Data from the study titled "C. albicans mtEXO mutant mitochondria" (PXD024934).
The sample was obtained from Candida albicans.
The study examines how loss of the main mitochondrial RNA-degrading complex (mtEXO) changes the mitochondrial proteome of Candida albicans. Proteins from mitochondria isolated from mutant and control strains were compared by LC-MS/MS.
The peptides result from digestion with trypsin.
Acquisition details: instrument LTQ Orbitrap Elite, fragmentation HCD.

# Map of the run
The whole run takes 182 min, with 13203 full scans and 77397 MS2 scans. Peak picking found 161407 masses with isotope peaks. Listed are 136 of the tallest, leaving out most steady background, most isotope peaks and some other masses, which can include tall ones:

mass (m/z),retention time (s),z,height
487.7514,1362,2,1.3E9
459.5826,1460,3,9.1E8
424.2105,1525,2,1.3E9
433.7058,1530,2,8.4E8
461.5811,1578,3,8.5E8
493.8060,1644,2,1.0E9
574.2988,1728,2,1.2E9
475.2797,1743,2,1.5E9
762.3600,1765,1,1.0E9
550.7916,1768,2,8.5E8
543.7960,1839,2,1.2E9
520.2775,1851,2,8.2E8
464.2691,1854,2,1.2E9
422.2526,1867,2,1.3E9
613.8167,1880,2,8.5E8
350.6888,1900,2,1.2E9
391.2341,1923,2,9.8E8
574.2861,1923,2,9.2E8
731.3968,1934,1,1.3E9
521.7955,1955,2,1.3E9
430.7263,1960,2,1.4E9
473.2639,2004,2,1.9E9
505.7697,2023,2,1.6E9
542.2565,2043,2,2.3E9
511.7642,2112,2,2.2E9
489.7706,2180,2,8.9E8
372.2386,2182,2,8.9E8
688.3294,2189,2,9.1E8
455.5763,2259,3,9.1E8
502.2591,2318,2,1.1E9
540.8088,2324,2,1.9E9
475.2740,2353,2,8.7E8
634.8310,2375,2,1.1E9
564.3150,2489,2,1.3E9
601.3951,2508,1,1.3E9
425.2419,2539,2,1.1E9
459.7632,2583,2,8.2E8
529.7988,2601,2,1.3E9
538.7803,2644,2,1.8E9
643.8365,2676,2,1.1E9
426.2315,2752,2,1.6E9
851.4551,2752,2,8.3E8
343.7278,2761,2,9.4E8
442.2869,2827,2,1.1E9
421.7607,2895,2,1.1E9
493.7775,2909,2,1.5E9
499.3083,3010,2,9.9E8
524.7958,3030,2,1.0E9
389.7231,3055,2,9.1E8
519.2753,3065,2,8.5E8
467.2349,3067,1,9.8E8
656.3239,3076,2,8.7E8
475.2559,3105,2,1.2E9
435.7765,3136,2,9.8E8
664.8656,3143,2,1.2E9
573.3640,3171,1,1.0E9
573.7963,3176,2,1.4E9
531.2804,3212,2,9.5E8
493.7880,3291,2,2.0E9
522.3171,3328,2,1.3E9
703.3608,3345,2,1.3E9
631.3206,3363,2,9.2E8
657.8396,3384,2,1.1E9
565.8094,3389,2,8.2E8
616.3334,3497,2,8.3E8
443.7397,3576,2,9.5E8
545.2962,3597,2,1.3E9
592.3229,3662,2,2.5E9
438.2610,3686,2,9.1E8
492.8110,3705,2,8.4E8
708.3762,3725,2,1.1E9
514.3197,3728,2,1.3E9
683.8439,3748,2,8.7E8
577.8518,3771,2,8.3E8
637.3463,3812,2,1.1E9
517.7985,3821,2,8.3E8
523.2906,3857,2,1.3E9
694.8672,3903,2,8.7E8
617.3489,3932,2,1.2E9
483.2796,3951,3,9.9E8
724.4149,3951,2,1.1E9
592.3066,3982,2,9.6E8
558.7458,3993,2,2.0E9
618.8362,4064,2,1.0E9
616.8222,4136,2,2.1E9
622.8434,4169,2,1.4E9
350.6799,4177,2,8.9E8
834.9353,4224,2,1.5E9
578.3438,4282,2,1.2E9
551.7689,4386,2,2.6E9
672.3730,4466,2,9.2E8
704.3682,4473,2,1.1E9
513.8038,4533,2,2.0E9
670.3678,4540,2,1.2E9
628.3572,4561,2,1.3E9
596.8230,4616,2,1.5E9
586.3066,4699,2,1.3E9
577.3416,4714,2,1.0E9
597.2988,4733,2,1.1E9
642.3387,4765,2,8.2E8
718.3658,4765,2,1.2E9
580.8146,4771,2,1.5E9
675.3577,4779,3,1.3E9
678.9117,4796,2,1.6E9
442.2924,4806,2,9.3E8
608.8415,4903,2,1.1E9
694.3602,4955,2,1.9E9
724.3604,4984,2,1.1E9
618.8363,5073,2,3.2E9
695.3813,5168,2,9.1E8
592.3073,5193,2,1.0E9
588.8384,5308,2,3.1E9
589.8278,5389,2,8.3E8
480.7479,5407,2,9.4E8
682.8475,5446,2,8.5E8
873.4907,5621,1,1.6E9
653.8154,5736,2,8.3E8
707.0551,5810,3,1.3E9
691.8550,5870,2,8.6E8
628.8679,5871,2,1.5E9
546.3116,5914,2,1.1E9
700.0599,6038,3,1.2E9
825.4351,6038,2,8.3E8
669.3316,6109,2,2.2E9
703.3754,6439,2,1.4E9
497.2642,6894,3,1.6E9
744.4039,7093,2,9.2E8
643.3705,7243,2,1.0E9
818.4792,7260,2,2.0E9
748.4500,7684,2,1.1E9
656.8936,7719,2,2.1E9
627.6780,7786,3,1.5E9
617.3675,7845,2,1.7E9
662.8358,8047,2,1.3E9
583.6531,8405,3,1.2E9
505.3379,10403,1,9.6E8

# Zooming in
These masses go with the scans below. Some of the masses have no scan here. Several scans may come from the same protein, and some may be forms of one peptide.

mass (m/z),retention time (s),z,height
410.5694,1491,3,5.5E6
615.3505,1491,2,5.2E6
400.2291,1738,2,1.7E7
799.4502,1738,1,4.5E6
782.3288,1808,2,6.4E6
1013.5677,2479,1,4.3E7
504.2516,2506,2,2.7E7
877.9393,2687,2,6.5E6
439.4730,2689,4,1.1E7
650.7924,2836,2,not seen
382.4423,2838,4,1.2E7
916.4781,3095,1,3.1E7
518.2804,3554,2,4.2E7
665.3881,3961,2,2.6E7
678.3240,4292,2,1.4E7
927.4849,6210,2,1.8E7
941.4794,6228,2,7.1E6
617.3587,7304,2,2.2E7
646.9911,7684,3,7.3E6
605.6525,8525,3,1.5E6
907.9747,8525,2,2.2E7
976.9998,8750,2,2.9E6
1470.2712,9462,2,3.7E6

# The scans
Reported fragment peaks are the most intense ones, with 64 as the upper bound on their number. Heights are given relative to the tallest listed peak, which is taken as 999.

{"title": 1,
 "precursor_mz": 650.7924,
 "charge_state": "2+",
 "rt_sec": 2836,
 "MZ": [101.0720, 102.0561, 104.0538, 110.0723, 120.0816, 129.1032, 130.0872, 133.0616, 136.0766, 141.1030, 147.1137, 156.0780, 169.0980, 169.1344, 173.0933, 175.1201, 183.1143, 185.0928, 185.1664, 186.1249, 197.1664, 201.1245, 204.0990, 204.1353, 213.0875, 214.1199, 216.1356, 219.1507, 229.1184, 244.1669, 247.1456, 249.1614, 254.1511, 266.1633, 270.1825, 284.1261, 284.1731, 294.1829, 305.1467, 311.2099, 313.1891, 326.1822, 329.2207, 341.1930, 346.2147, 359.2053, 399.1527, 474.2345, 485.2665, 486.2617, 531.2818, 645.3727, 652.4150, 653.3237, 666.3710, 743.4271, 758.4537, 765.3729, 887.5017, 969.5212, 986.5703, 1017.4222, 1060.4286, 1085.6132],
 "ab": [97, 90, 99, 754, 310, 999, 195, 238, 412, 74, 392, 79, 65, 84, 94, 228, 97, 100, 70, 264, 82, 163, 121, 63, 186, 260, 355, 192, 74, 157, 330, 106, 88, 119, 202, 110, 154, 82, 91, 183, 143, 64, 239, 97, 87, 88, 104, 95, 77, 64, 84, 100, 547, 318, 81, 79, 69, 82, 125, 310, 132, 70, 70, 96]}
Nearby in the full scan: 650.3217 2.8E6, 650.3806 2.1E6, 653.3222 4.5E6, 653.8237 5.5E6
Peak annotations: y1-H2O (129.1032), H immonium (110.0723), Y immonium (136.0766), y1 (147.1137), F immonium (120.0816), y1-NH3 (130.0872), b2 (213.0875), y2 (284.1731), y2-H2O (266.1633), b3 (284.1261), b4 (399.1527), a2 (185.0928), y3 (341.1930), y6 (765.3729)
Leading candidate: PDADHNFYGHK (confidence 0.95)

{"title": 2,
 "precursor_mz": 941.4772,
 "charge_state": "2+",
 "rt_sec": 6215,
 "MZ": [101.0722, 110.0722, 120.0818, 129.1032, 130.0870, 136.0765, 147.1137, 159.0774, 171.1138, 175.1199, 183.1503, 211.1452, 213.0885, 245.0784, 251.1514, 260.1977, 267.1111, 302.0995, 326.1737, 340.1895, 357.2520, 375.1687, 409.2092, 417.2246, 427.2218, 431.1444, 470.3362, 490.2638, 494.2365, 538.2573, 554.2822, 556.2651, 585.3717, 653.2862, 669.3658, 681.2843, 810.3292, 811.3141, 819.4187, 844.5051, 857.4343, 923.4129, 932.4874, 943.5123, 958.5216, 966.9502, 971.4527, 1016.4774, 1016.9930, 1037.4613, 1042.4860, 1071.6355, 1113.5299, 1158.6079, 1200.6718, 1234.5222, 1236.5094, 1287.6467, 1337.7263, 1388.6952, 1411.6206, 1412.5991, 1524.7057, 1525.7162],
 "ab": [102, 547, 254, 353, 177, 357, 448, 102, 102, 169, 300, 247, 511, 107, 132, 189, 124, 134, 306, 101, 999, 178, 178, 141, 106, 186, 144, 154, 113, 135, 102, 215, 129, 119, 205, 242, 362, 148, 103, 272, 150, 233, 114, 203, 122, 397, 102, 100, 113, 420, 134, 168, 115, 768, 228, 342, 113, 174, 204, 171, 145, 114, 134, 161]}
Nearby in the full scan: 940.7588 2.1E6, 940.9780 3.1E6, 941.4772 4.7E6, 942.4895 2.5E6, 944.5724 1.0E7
Peak annotations: y3 (357.2520), H immonium (110.0722), y1 (147.1137), b9 (1037.4613), b7 (810.3292), Y immonium (136.0765), y1-H2O (129.1032), int. LP-CO (183.1503), y7 (844.5051), int. LP (211.1452), b6 (681.2843), b8 (923.4129), y10 (1200.6718), y11++ (669.3658), y11 (1337.7263), y2 (260.1977), b4 (431.1444), int. NPY (375.1687), y1-NH3 (130.0870), y9 (1071.6355), b13 isotope (1525.7162), b12 (1411.6206), y4 (470.3362), b13 (1524.7057), b3 (302.0995), int. LH (251.1514), int. HE (267.1111), int. HELN (494.2365), int. DE (245.0784), a2 (159.0774)
Leading candidate: ADDELHELNPYNLPLK selected as M+1 (confidence 0.99)

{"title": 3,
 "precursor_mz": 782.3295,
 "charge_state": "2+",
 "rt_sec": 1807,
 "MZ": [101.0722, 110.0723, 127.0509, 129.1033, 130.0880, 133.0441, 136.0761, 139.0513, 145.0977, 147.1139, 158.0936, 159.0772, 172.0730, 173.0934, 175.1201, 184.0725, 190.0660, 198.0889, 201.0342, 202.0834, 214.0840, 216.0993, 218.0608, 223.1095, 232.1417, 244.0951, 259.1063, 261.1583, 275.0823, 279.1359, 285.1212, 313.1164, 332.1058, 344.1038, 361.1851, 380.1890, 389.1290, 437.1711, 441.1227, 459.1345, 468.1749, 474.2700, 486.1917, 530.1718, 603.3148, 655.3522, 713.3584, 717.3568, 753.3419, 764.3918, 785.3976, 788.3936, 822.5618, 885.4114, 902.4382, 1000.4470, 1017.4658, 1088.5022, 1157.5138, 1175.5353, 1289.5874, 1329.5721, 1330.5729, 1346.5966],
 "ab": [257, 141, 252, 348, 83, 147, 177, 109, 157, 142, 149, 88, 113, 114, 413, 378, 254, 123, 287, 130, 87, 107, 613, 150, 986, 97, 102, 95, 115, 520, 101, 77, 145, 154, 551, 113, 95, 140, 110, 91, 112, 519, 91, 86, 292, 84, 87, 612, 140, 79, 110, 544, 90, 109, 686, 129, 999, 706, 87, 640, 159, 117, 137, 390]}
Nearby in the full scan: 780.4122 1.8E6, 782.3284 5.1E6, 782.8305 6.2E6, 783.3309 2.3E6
Peak annotations: y9 (1017.4658), y2 (232.1417), y10 (1088.5022), y8 (902.4382), y11 (1175.5353), b2 (218.0608), y6 (717.3568), y3 (361.1851), y7 (788.3936), y4 (474.2700), y1 (175.1201), y13 (1346.5966), int. NS-H2O (184.0725), y5 (603.3148), a2 (190.0660), y12 (1289.5874), y1-NH3 (158.0936), C(cam) immonium (133.0441), int. C(cam)GN (332.1058), y13-NH3 isotope (1330.5729), int. NS (202.0834), y9-NH3 (1000.4470), y13-NH3 (1329.5721), b3 (275.0823), int. GN (172.0730), y8-NH3 (885.4114), int. NE-CO (216.0993), int. GNS (259.1063), int. NE (244.0951), b4 (389.1290), b5-NH3 (459.1345), int. SA (159.0772), b6-NH3 (530.1718)
Leading candidate: GC(cam)GNSADNANELEGR (confidence 0.99)

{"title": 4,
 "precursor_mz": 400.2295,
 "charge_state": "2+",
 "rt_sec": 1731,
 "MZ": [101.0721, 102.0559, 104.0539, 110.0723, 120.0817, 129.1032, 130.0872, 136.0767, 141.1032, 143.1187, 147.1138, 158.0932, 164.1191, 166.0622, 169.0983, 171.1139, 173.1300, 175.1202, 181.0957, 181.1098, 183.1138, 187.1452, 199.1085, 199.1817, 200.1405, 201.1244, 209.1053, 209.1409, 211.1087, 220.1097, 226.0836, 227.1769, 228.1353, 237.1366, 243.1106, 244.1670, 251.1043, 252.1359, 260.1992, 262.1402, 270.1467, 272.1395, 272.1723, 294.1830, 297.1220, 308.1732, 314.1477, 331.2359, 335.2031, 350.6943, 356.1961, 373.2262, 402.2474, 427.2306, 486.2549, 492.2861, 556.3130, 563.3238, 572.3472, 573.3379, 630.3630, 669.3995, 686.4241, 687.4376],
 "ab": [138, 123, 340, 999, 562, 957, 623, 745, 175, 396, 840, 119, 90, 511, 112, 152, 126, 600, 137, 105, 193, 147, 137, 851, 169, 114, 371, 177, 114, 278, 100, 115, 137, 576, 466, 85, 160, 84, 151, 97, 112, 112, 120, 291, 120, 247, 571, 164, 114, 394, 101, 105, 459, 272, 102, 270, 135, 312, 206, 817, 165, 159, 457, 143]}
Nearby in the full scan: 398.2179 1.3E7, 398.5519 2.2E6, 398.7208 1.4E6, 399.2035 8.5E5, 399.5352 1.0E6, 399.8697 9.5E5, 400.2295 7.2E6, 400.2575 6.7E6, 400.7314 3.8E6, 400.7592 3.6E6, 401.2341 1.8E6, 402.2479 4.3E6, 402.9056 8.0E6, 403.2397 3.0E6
Peak annotations: H immonium (110.0723), y1-H2O (129.1032), y1 (147.1138), y1-NH3 (130.0872), b2 (237.1366), F immonium (120.0817), y6++ (350.6943), y5 (563.3238), y2 (294.1830), y4 (492.2861), b3 (308.1732), a2 (209.1409), int. APT (270.1467), int. APT-H2O (252.1359)
Leading candidate: VHAPTFK (confidence 0.98)

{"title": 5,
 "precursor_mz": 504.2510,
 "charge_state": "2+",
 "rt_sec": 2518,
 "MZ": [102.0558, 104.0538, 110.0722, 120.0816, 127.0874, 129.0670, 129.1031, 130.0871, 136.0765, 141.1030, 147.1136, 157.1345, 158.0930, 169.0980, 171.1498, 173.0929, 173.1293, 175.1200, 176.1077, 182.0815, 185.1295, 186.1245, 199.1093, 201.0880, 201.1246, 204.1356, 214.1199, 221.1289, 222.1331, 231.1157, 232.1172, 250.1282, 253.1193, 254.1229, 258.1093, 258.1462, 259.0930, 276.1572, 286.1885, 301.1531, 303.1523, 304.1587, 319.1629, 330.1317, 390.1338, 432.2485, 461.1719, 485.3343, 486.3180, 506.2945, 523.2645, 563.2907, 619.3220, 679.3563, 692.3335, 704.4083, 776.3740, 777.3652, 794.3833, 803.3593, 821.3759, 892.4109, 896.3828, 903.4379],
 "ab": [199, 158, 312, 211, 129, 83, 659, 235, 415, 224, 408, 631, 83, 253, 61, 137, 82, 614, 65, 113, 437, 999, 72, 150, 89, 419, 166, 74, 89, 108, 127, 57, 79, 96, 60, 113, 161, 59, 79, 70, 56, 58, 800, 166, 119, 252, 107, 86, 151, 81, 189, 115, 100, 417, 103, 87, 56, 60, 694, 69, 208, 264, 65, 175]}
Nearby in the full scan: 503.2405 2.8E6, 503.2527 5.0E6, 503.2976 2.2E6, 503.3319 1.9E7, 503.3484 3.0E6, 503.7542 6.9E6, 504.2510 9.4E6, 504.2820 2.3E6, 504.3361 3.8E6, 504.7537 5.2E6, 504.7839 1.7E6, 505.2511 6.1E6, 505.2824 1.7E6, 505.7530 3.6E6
Peak annotations: a2 (186.1245), y7 (794.3833), y1 (175.1200), y6 (679.3563), F immonium (120.0816), y4 (523.2645), b2 (214.1199), y1-NH3 (158.0930), a3 (301.1531), y7-H2O (776.3740)
Leading candidate: NVDGVSNFR (confidence 0.98)

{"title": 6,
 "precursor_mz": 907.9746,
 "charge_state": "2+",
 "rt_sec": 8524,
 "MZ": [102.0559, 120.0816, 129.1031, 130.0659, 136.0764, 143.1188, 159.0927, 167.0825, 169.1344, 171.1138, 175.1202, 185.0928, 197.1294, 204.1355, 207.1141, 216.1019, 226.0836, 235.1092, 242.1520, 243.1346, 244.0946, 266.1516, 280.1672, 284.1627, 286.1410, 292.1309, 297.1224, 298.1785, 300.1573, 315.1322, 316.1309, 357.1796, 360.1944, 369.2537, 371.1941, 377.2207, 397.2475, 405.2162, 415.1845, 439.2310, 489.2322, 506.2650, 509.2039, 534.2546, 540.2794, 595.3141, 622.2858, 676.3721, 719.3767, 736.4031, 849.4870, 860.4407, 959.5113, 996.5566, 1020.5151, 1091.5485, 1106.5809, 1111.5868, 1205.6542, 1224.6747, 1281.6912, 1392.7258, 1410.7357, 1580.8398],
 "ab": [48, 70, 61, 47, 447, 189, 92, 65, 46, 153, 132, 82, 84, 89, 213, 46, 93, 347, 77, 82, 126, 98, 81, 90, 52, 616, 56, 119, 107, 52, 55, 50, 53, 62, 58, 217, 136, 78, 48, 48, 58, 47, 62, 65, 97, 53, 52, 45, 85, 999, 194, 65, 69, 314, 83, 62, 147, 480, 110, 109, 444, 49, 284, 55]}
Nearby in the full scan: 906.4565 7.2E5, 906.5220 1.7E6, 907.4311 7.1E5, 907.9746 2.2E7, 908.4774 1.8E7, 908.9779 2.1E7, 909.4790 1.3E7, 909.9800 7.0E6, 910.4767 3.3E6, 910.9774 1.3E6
Peak annotations: y6 (736.4031), b3 (292.1309), y9 (1111.5868), Y immonium (136.0764), y11 (1281.6912), b2 (235.1092), y8 (996.5566), y12 (1410.7357), a4 (377.2207), a2 (207.1141), y7 (849.4870), int. GL-CO (143.1188), int. GL (171.1138), y1 (175.1202), int. PVT (298.1785), y10 (1224.6747), int. GLE (300.1573), y4 (540.2794), y6-NH3 (719.3767), int. PV (197.1294), int. LE (243.1346), int. PVT-H2O (280.1672), b4 (405.2162), int. AGL (242.1520), F immonium (120.0816), b5 (534.2546), int. AGLE (371.1941), y14 (1580.8398), int. GLD (286.1410), int. GLEG (357.1796), y12-H2O (1392.7258), y3 (439.2310), E immonium (102.0559), int. EGLD (415.1845), a5 (506.2650), int. PV-CO (169.1344)
Leading candidate: YAGLEGLDFIPVTTYR (confidence 0.99)

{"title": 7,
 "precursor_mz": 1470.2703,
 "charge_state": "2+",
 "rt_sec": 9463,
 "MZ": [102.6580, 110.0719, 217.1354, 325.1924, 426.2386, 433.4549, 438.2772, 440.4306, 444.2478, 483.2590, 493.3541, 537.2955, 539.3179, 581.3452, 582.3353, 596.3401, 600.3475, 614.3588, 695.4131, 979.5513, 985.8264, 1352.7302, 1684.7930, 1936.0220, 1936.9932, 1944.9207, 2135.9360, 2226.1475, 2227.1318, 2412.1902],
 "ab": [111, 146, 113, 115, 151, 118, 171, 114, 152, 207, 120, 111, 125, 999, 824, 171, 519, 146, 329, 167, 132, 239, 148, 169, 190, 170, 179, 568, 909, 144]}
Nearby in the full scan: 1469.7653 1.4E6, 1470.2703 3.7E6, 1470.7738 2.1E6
Peak annotations: y5 (581.3452), b7-H2O (582.3353), y20 (2226.1475), b7 (600.3475), b8-H2O (695.4131), y12 (1352.7302), y17 (1944.9207), y9 (979.5513), H immonium (110.0719)
Leading candidate: GVTGTLAIPLAFDSENPFEEGLVPVTHK selected as M+1 (confidence 0.60)

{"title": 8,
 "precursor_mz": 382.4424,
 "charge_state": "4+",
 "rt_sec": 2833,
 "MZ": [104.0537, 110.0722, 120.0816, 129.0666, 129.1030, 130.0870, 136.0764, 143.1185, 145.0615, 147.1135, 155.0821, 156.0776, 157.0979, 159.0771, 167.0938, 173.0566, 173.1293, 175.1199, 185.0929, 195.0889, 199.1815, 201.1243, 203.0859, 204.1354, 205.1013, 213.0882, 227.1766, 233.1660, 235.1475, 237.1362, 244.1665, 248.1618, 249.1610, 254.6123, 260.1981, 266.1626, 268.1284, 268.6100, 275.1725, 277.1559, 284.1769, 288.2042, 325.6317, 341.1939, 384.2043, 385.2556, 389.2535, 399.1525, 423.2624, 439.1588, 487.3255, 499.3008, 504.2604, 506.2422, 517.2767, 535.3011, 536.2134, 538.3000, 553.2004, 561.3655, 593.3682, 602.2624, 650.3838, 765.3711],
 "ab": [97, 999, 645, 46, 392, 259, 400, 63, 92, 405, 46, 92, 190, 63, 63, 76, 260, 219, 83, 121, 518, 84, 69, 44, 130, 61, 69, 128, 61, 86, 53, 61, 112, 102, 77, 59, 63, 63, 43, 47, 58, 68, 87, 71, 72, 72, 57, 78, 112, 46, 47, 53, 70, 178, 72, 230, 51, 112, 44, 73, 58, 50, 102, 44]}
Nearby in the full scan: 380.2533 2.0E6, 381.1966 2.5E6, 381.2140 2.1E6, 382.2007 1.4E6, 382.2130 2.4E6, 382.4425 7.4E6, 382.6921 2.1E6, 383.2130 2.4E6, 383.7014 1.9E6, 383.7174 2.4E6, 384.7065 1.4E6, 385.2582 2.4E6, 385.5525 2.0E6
Relative to scan 1, the neutral mass is about 226.17 Da heavier. Recurring here: scan 1's y1, y2, y3 and y6.
Peak annotations: H immonium (110.0722), F immonium (120.0816), a2 (199.1815), y1 (147.1135), Y immonium (136.0764), y1-H2O (129.1030), y1-NH3 (130.0870), int. GH (195.0889), int. PD-CO (185.0929), int. PDAD (399.1525), y3 (341.1939), y4 (504.2604), b2 (227.1766), int. GH-CO (167.0938), int. PD (213.0882), y2-H2O (266.1626), y2 (284.1769), int. PDADH (536.2134), y10++ (602.2624), int. DADH (439.1588), y6 (765.3711)
Leading candidate: LIPDADHNFYGHK (confidence 0.99)

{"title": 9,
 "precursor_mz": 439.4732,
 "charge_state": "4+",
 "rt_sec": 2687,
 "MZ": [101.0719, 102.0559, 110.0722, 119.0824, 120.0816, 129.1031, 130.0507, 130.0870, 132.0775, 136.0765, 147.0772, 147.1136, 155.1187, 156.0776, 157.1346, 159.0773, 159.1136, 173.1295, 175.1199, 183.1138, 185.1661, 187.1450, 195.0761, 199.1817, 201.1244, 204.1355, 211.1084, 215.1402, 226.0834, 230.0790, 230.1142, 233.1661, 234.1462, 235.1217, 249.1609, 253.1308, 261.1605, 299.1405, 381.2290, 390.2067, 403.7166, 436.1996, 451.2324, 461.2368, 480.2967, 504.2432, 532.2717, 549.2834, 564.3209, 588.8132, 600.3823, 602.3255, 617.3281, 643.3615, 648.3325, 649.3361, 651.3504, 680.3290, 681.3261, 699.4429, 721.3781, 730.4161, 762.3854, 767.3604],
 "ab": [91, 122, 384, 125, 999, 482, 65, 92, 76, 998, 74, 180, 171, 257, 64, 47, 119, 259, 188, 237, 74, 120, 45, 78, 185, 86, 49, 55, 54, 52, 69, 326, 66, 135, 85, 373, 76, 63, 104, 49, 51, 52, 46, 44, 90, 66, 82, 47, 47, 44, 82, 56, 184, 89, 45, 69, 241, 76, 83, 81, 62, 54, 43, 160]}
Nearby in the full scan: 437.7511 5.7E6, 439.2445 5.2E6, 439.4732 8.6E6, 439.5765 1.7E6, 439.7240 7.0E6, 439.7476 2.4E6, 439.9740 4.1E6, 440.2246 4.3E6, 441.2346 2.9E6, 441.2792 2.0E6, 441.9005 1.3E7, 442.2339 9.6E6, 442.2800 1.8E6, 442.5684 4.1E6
Peak annotations: Y immonium (136.0765), H immonium (110.0722), y2 (253.1308), y1 (156.0776), y2-H2O (235.1217), y3 (381.2290), Q immonium (101.0719), y4 (480.2967), y5 (643.3615), b2-NH3 (226.0834), y6++ (403.7166)
Leading candidate: NQNQDHLVYYVKPH (confidence 0.90)

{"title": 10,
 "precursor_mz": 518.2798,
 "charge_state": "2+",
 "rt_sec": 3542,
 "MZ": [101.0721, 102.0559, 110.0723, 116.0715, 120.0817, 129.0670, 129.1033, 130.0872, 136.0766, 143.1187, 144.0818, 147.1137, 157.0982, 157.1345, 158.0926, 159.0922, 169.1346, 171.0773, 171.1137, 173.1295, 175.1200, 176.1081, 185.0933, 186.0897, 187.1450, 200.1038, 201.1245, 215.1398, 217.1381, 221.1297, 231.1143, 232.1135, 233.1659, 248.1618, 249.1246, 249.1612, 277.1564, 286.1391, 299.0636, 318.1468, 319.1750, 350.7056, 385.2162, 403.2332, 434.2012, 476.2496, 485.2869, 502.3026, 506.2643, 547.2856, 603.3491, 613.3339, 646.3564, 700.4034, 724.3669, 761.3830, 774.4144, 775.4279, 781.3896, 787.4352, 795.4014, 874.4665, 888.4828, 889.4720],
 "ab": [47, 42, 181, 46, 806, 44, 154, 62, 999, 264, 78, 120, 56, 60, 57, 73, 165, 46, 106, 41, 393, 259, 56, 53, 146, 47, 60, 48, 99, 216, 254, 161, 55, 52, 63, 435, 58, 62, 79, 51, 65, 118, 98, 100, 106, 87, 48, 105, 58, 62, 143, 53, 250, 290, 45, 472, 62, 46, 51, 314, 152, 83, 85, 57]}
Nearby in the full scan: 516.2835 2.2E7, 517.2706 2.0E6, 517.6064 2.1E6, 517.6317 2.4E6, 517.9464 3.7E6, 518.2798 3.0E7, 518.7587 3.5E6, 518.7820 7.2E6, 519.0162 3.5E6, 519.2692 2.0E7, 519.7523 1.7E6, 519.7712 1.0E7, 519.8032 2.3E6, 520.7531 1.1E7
Peak annotations: F immonium (120.0817), y1 (175.1200), y7 (787.4352), y6 (700.4034), b2-H2O (231.1143), a2 (221.1297), y5 (603.3491), y6++ (350.7056), y4 (502.3026), y3 (403.2332), y8 (888.4828), b2 (249.1246), int. TSP (286.1391), y1-NH3 (158.0926), b3-H2O (318.1468)
Leading candidate: FTSPTVLDR (confidence 0.99)

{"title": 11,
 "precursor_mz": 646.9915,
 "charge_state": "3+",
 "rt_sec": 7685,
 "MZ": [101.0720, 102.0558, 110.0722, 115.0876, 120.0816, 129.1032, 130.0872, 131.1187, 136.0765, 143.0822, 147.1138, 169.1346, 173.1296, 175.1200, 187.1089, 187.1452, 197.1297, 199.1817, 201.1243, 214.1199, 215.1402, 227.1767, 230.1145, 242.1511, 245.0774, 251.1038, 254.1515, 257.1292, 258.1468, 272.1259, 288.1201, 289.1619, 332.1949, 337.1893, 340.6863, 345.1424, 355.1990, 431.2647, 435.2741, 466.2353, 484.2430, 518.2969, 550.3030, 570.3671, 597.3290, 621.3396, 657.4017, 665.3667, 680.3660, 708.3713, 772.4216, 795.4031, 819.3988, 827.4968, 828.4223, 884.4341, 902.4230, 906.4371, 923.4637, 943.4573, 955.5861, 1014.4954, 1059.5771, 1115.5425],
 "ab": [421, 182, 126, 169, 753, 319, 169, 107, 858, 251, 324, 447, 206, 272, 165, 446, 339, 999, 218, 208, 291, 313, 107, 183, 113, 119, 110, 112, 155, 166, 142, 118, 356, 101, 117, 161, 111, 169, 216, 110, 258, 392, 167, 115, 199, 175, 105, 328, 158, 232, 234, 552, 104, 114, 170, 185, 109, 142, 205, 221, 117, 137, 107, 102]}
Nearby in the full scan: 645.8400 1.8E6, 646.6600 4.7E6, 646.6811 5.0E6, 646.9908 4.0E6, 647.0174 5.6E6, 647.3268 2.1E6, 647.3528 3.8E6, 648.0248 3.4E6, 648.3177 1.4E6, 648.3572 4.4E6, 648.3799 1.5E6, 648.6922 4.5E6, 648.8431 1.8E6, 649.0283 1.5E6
Peak annotations: F immonium (120.0816), y7 (795.4031), a2 (187.1452), Q immonium (101.0720), b2-H2O (197.1297), b2 (215.1402), y1 (175.1200), y6 (708.3713), y3 (435.2741), y8 (923.4637), E immonium (102.0558), y5 (621.3396), y4 (550.3030), int. TQD (345.1424), y8-NH3 (906.4371), b8 (902.4230)
Leading candidate: TLTQDVEDIQSSADFIR selected as M+1 (confidence 0.99)

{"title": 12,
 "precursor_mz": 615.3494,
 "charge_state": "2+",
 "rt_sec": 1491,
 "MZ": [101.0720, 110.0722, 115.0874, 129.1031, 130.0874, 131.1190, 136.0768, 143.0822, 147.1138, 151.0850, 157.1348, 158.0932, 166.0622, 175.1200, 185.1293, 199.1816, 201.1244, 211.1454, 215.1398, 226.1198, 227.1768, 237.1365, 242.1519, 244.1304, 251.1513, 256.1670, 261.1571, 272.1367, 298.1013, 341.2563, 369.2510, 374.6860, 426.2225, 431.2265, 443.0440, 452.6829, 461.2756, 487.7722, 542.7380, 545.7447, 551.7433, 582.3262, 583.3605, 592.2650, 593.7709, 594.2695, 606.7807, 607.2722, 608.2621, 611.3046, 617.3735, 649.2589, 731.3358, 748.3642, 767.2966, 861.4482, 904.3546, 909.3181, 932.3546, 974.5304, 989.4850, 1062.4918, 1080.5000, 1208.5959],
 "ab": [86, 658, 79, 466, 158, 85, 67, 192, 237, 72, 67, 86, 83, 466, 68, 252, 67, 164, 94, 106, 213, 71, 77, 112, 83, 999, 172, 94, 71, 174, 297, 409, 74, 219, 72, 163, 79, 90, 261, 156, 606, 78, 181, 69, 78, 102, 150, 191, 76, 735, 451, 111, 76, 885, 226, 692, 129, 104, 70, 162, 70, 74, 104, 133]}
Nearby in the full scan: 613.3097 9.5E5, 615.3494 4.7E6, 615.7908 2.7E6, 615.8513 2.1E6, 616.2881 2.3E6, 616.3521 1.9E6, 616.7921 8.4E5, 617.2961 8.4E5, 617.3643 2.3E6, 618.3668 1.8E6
Peak annotations: b3 (256.1670), y7 (748.3642), y6 (611.3046), y8 (861.4482), H immonium (110.0722), y1 (175.1200), y7++ (374.6860), b4 (369.2510), int. LI-CO (199.1816), y8++ (431.2265), int. LI (227.1768), b2 (143.0822), a4 (341.2563), y9 (974.5304), y9++ (487.7722), Q immonium (101.0720), y1-NH3 (158.0932), int. LH (251.1513), a2 (115.0874), y7-NH3 (731.3358), y4 (426.2225), int. AL (185.1293), int. AL-CO (157.1348)
Leading candidate: AALILHGQGGHR (confidence 0.99)

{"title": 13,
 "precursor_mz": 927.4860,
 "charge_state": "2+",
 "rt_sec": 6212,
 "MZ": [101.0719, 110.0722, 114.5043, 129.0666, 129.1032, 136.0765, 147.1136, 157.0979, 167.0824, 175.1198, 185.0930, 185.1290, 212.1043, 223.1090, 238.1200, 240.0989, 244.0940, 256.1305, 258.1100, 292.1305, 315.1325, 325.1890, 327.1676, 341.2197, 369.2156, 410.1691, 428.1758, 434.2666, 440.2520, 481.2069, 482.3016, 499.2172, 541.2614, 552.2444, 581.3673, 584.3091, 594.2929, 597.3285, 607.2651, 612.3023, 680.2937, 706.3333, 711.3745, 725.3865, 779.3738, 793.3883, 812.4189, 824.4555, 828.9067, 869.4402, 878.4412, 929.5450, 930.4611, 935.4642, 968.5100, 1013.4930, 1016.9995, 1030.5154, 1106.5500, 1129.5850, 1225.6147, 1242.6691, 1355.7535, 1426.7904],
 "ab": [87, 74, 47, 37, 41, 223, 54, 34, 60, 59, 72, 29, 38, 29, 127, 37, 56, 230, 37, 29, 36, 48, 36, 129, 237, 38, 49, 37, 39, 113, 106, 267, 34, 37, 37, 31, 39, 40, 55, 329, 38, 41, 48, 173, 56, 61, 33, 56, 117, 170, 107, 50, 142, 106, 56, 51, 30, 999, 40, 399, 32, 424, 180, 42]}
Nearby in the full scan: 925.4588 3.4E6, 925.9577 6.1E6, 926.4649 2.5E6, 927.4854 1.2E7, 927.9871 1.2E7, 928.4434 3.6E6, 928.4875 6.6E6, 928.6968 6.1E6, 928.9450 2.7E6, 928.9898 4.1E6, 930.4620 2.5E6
Peak annotations: y9 (1030.5154), y11 (1242.6691), y10 (1129.5850), b7 (612.3023), b6 (499.2172), int. PSAI (369.2156), int. PSA (256.1305), y12 (1355.7535), b8 (725.3865), int. PSA-H2O (238.1200), b6-H2O (481.2069), int. PSAII (482.3016), a2 (101.0719), int. PS (185.0930), int. PS-H2O (167.0824), y1 (175.1198), b9 (824.4555), b3 (244.0940), y5 (607.2651), y9-NH3 (1013.4930), b5 (428.1758), int. PNL (325.1890), y13 (1426.7904), y6 (706.3333), b7-H2O (594.2929), b5-H2O (410.1691), int. PN (212.1043), b2 (129.0666), int. PSAIIV (581.3673), int. PS-CO (157.0979), a7 (584.3091), int. AI (185.1290)
Leading candidate: AGDPSAIIVPNLVNC(cam)SAR (confidence 0.99)

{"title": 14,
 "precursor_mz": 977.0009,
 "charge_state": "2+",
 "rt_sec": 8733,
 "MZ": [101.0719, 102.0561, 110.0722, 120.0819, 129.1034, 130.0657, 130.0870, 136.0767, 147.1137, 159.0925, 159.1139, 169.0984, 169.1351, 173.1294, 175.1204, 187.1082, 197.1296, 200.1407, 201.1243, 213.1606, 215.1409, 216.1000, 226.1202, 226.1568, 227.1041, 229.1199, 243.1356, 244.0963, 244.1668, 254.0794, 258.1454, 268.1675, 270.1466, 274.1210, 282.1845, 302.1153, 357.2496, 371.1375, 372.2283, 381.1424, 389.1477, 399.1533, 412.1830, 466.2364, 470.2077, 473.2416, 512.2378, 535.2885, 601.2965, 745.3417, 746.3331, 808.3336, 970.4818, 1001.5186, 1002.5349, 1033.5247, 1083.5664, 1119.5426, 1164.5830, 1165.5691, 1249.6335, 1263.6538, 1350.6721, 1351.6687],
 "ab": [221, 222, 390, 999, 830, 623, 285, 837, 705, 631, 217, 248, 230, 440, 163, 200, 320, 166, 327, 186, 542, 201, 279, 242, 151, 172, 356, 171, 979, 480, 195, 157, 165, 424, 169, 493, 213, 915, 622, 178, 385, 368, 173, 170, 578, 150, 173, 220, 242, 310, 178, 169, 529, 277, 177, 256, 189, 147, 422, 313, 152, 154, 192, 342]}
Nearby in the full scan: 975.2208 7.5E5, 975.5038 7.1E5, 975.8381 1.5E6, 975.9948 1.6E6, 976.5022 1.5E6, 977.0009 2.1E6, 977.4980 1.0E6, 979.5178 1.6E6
Peak annotations: y2 (244.1668), b3-H2O (371.1375), Y immonium (136.0767), y1-H2O (129.1034), y1 (147.1137), W immonium (159.0925), b4-H2O (470.2077), b2 (302.1153), a2 (274.1210), y10 (1164.5830), b3 (389.1477), y1-NH3 (130.0870), y9 (1001.5186), y2-H2O (226.1568), b5 (601.2965), E immonium (102.0561), y3 (357.2496), y11 (1263.6538)
Leading candidate: DWSVLSVYGTEDEIIPK selected as M+2 (confidence 0.99)

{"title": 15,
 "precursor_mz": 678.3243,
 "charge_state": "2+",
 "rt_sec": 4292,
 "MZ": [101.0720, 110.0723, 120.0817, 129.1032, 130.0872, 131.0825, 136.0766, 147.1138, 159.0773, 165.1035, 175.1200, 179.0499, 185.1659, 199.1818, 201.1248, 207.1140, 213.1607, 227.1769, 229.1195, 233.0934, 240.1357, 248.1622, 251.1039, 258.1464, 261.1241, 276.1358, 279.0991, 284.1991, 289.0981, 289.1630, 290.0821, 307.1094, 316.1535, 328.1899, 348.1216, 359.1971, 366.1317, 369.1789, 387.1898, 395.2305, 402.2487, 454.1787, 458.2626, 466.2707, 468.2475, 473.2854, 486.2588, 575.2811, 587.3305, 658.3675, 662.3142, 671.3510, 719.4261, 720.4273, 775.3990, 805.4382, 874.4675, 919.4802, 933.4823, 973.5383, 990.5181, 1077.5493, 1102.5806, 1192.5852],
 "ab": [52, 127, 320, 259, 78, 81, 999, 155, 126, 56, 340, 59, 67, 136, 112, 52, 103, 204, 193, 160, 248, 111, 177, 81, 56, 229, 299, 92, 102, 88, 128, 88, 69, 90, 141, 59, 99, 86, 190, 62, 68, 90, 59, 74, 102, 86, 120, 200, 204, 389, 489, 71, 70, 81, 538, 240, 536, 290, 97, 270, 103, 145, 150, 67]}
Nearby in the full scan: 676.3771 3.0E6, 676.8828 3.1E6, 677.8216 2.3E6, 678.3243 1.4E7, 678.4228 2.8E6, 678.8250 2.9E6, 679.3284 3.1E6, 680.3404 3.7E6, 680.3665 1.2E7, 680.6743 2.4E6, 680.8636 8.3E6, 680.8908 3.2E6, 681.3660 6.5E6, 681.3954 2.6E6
Peak annotations: Y immonium (136.0766), y6 (658.3675), y1 (175.1200), F immonium (120.0817), b2 (279.0991), y8 (919.4802), y7 (805.4382), y5 (587.3305), a2 (251.1039), y10 (1077.5493), b3-H2O (348.1216), y9 (990.5181), b3 (366.1317), y2 (289.1630), y4 (473.2854), y3 (402.2487), y11 (1192.5852)
Leading candidate: YDSANFANALNR (confidence 0.99)

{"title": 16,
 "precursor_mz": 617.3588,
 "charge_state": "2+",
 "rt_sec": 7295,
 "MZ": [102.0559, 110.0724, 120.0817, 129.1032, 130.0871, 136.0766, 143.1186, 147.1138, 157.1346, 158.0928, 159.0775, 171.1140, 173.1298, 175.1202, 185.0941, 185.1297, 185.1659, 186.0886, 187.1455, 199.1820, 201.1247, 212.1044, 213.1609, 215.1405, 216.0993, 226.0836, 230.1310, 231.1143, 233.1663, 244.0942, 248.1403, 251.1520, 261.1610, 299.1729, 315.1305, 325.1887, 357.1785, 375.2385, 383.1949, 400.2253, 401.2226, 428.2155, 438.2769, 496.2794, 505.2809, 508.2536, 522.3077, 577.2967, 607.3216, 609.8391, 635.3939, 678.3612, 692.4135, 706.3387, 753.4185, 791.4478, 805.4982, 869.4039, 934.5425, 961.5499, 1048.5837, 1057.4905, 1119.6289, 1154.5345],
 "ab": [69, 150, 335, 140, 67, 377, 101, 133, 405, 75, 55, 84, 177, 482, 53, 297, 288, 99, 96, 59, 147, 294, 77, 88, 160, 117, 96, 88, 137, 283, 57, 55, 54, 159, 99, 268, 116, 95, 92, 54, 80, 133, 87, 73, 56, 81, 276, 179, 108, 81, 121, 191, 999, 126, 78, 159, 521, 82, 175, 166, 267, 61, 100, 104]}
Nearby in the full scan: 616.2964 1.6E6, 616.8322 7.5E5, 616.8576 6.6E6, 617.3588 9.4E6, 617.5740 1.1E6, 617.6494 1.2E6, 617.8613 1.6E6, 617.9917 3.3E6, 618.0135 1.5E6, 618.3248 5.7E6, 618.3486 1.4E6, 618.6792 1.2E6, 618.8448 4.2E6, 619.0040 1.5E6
Peak annotations: y6 (692.4135), y7 (805.4982), y1 (175.1202), a2 (157.1346), F immonium (120.0817), b2 (185.1297), int. NE (244.0942), y4 (522.3077), y9 (1048.5837), int. SL-CO (173.1298), y8 (934.5425), int. NE-CO (216.0993), b3 (299.1729), int. SL (201.1247), int. IF-CO (233.1663), b4 (428.2155), y5 (635.3939), int. NE-H2O (226.0836), int. NEL (357.1785), int. LG-CO (143.1186), y10 (1119.6289), int. AN (186.0886), int. ANE (315.1305), y3 (375.2385), int. LG (171.1140), y1-NH3 (158.0928), E immonium (102.0559), y4-NH3 (505.2809), int. IF (261.1610)
Leading candidate: LANELGIFSLR selected as M+1 (confidence 0.99)

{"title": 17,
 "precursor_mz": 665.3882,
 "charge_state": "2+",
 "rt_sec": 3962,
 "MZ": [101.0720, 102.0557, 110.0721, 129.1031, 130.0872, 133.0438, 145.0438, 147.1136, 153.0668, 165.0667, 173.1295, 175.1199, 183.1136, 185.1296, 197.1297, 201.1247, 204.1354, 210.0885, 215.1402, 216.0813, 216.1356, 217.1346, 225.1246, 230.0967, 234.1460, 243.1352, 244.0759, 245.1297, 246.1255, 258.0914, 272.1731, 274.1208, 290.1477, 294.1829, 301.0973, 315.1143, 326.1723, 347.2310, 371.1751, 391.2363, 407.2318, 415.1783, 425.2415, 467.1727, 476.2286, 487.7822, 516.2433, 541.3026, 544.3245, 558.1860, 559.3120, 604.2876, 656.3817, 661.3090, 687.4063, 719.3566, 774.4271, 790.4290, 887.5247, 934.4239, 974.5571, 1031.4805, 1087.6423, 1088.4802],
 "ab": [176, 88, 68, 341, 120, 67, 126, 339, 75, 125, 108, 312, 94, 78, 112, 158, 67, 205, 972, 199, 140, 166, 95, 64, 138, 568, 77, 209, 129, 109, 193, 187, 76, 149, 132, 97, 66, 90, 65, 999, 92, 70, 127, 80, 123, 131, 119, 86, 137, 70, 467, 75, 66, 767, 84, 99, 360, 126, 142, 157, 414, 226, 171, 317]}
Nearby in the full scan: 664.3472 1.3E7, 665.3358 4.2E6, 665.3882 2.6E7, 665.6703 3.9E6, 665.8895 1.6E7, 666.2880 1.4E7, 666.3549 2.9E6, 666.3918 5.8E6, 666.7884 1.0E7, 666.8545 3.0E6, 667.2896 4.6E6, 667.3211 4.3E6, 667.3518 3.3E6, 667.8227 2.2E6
Peak annotations: a2 (215.1402), b2 (243.1352), y5 (559.3120), y9 (974.5571), y1-H2O (129.1031), y1 (147.1136), y10 (1087.6423), y8 (887.5247), y2-H2O (216.1356), y2 (234.1460), y10++ (544.3245), y9++ (487.7822), b4-H2O (425.2415), y1-NH3 (130.0872), b2-H2O (225.1246), y3 (347.2310), a1 (102.0557), y5-H2O (541.3026), y6 (687.4063), int. PDL (326.1723), parent-H2O++ (656.3817)
Leading candidate: EIISLSKPDLSK (confidence 0.99)

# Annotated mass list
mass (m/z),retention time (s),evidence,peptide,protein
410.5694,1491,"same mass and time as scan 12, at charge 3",AALILHGQGGHR,Tyrosine specific protein phosphatases domain-containing protein (A0A1D8PN11)
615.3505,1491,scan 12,AALILHGQGGHR,Tyrosine specific protein phosphatases domain-containing protein (A0A1D8PN11)
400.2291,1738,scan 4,VHAPTFK,Tyrosine specific protein phosphatases domain-containing protein (A0A1D8PN11)
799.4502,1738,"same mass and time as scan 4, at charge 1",VHAPTFK,Tyrosine specific protein phosphatases domain-containing protein (A0A1D8PN11)
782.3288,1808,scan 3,GC(cam)GNSADNANELEGR,Tyrosine specific protein phosphatases domain-containing protein (A0A1D8PN11)
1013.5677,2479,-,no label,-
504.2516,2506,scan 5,NVDGVSNFR,Tyrosine specific protein phosphatases domain-containing protein (A0A1D8PN11)
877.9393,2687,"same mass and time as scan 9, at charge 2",NQNQDHLVYYVKPH,Tyrosine specific protein phosphatases domain-containing protein (A0A1D8PN11)
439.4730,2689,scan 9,NQNQDHLVYYVKPH,Tyrosine specific protein phosphatases domain-containing protein (A0A1D8PN11)
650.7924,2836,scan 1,PDADHNFYGHK,Tyrosine specific protein phosphatases domain-containing protein (A0A1D8PN11)
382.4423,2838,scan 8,LIPDADHNFYGHK,Tyrosine specific protein phosphatases domain-containing protein (A0A1D8PN11)
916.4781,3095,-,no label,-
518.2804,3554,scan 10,FTSPTVLDR,Tyrosine specific protein phosphatases domain-containing protein (A0A1D8PN11)
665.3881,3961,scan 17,EIISLSKPDLSK,Tyrosine specific protein phosphatases domain-containing protein (A0A1D8PN11)
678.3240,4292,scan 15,YDSANFANALNR,Tyrosine specific protein phosphatases domain-containing protein (A0A1D8PN11)
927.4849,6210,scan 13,AGDPSAIIVPNLVNC(cam)SAR,Tyrosine specific protein phosphatases domain-containing protein (A0A1D8PN11)
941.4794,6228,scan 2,ADDELHELNPYNLPLK selected as M+1,Tyrosine specific protein phosphatases domain-containing protein (A0A1D8PN11)
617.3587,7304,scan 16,LANELGIFSLR selected as M+1,Tyrosine specific protein phosphatases domain-containing protein (A0A1D8PN11)
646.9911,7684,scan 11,TLTQDVEDIQSSADFIR selected as M+1,Tyrosine specific protein phosphatases domain-containing protein (A0A1D8PN11)
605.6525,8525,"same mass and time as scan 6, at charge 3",YAGLEGLDFIPVTTYR,Tyrosine specific protein phosphatases domain-containing protein (A0A1D8PN11)
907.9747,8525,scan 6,YAGLEGLDFIPVTTYR,Tyrosine specific protein phosphatases domain-containing protein (A0A1D8PN11)
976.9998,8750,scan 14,DWSVLSVYGTEDEIIPK selected as M+2,Tyrosine specific protein phosphatases domain-containing protein (A0A1D8PN11)
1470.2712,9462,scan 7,GVTGTLAIPLAFDSENPFEEGLVPVTHK selected as M+1 (uncertain),"Tyrosine specific protein phosphatases domain-containing protein (A0A1D8PN11), if the peptide is right"

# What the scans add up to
- Scans 1, 2, 3, 4, 5, 6, 8, 9, 10, 11, 12, 13, 14, 15, 16 and 17: 16 peptides of Tyrosine specific protein phosphatases domain-containing protein (CAALFM_C500750CA, A0A1D8PN11). These scans cover residues 49-60, 72-82, 87-118, 157-199, 212-223, 230-258, 267-279, 283-298, 341-349, 356-362 and 373-386 of its 660 residues. Scan 7 may belong here too.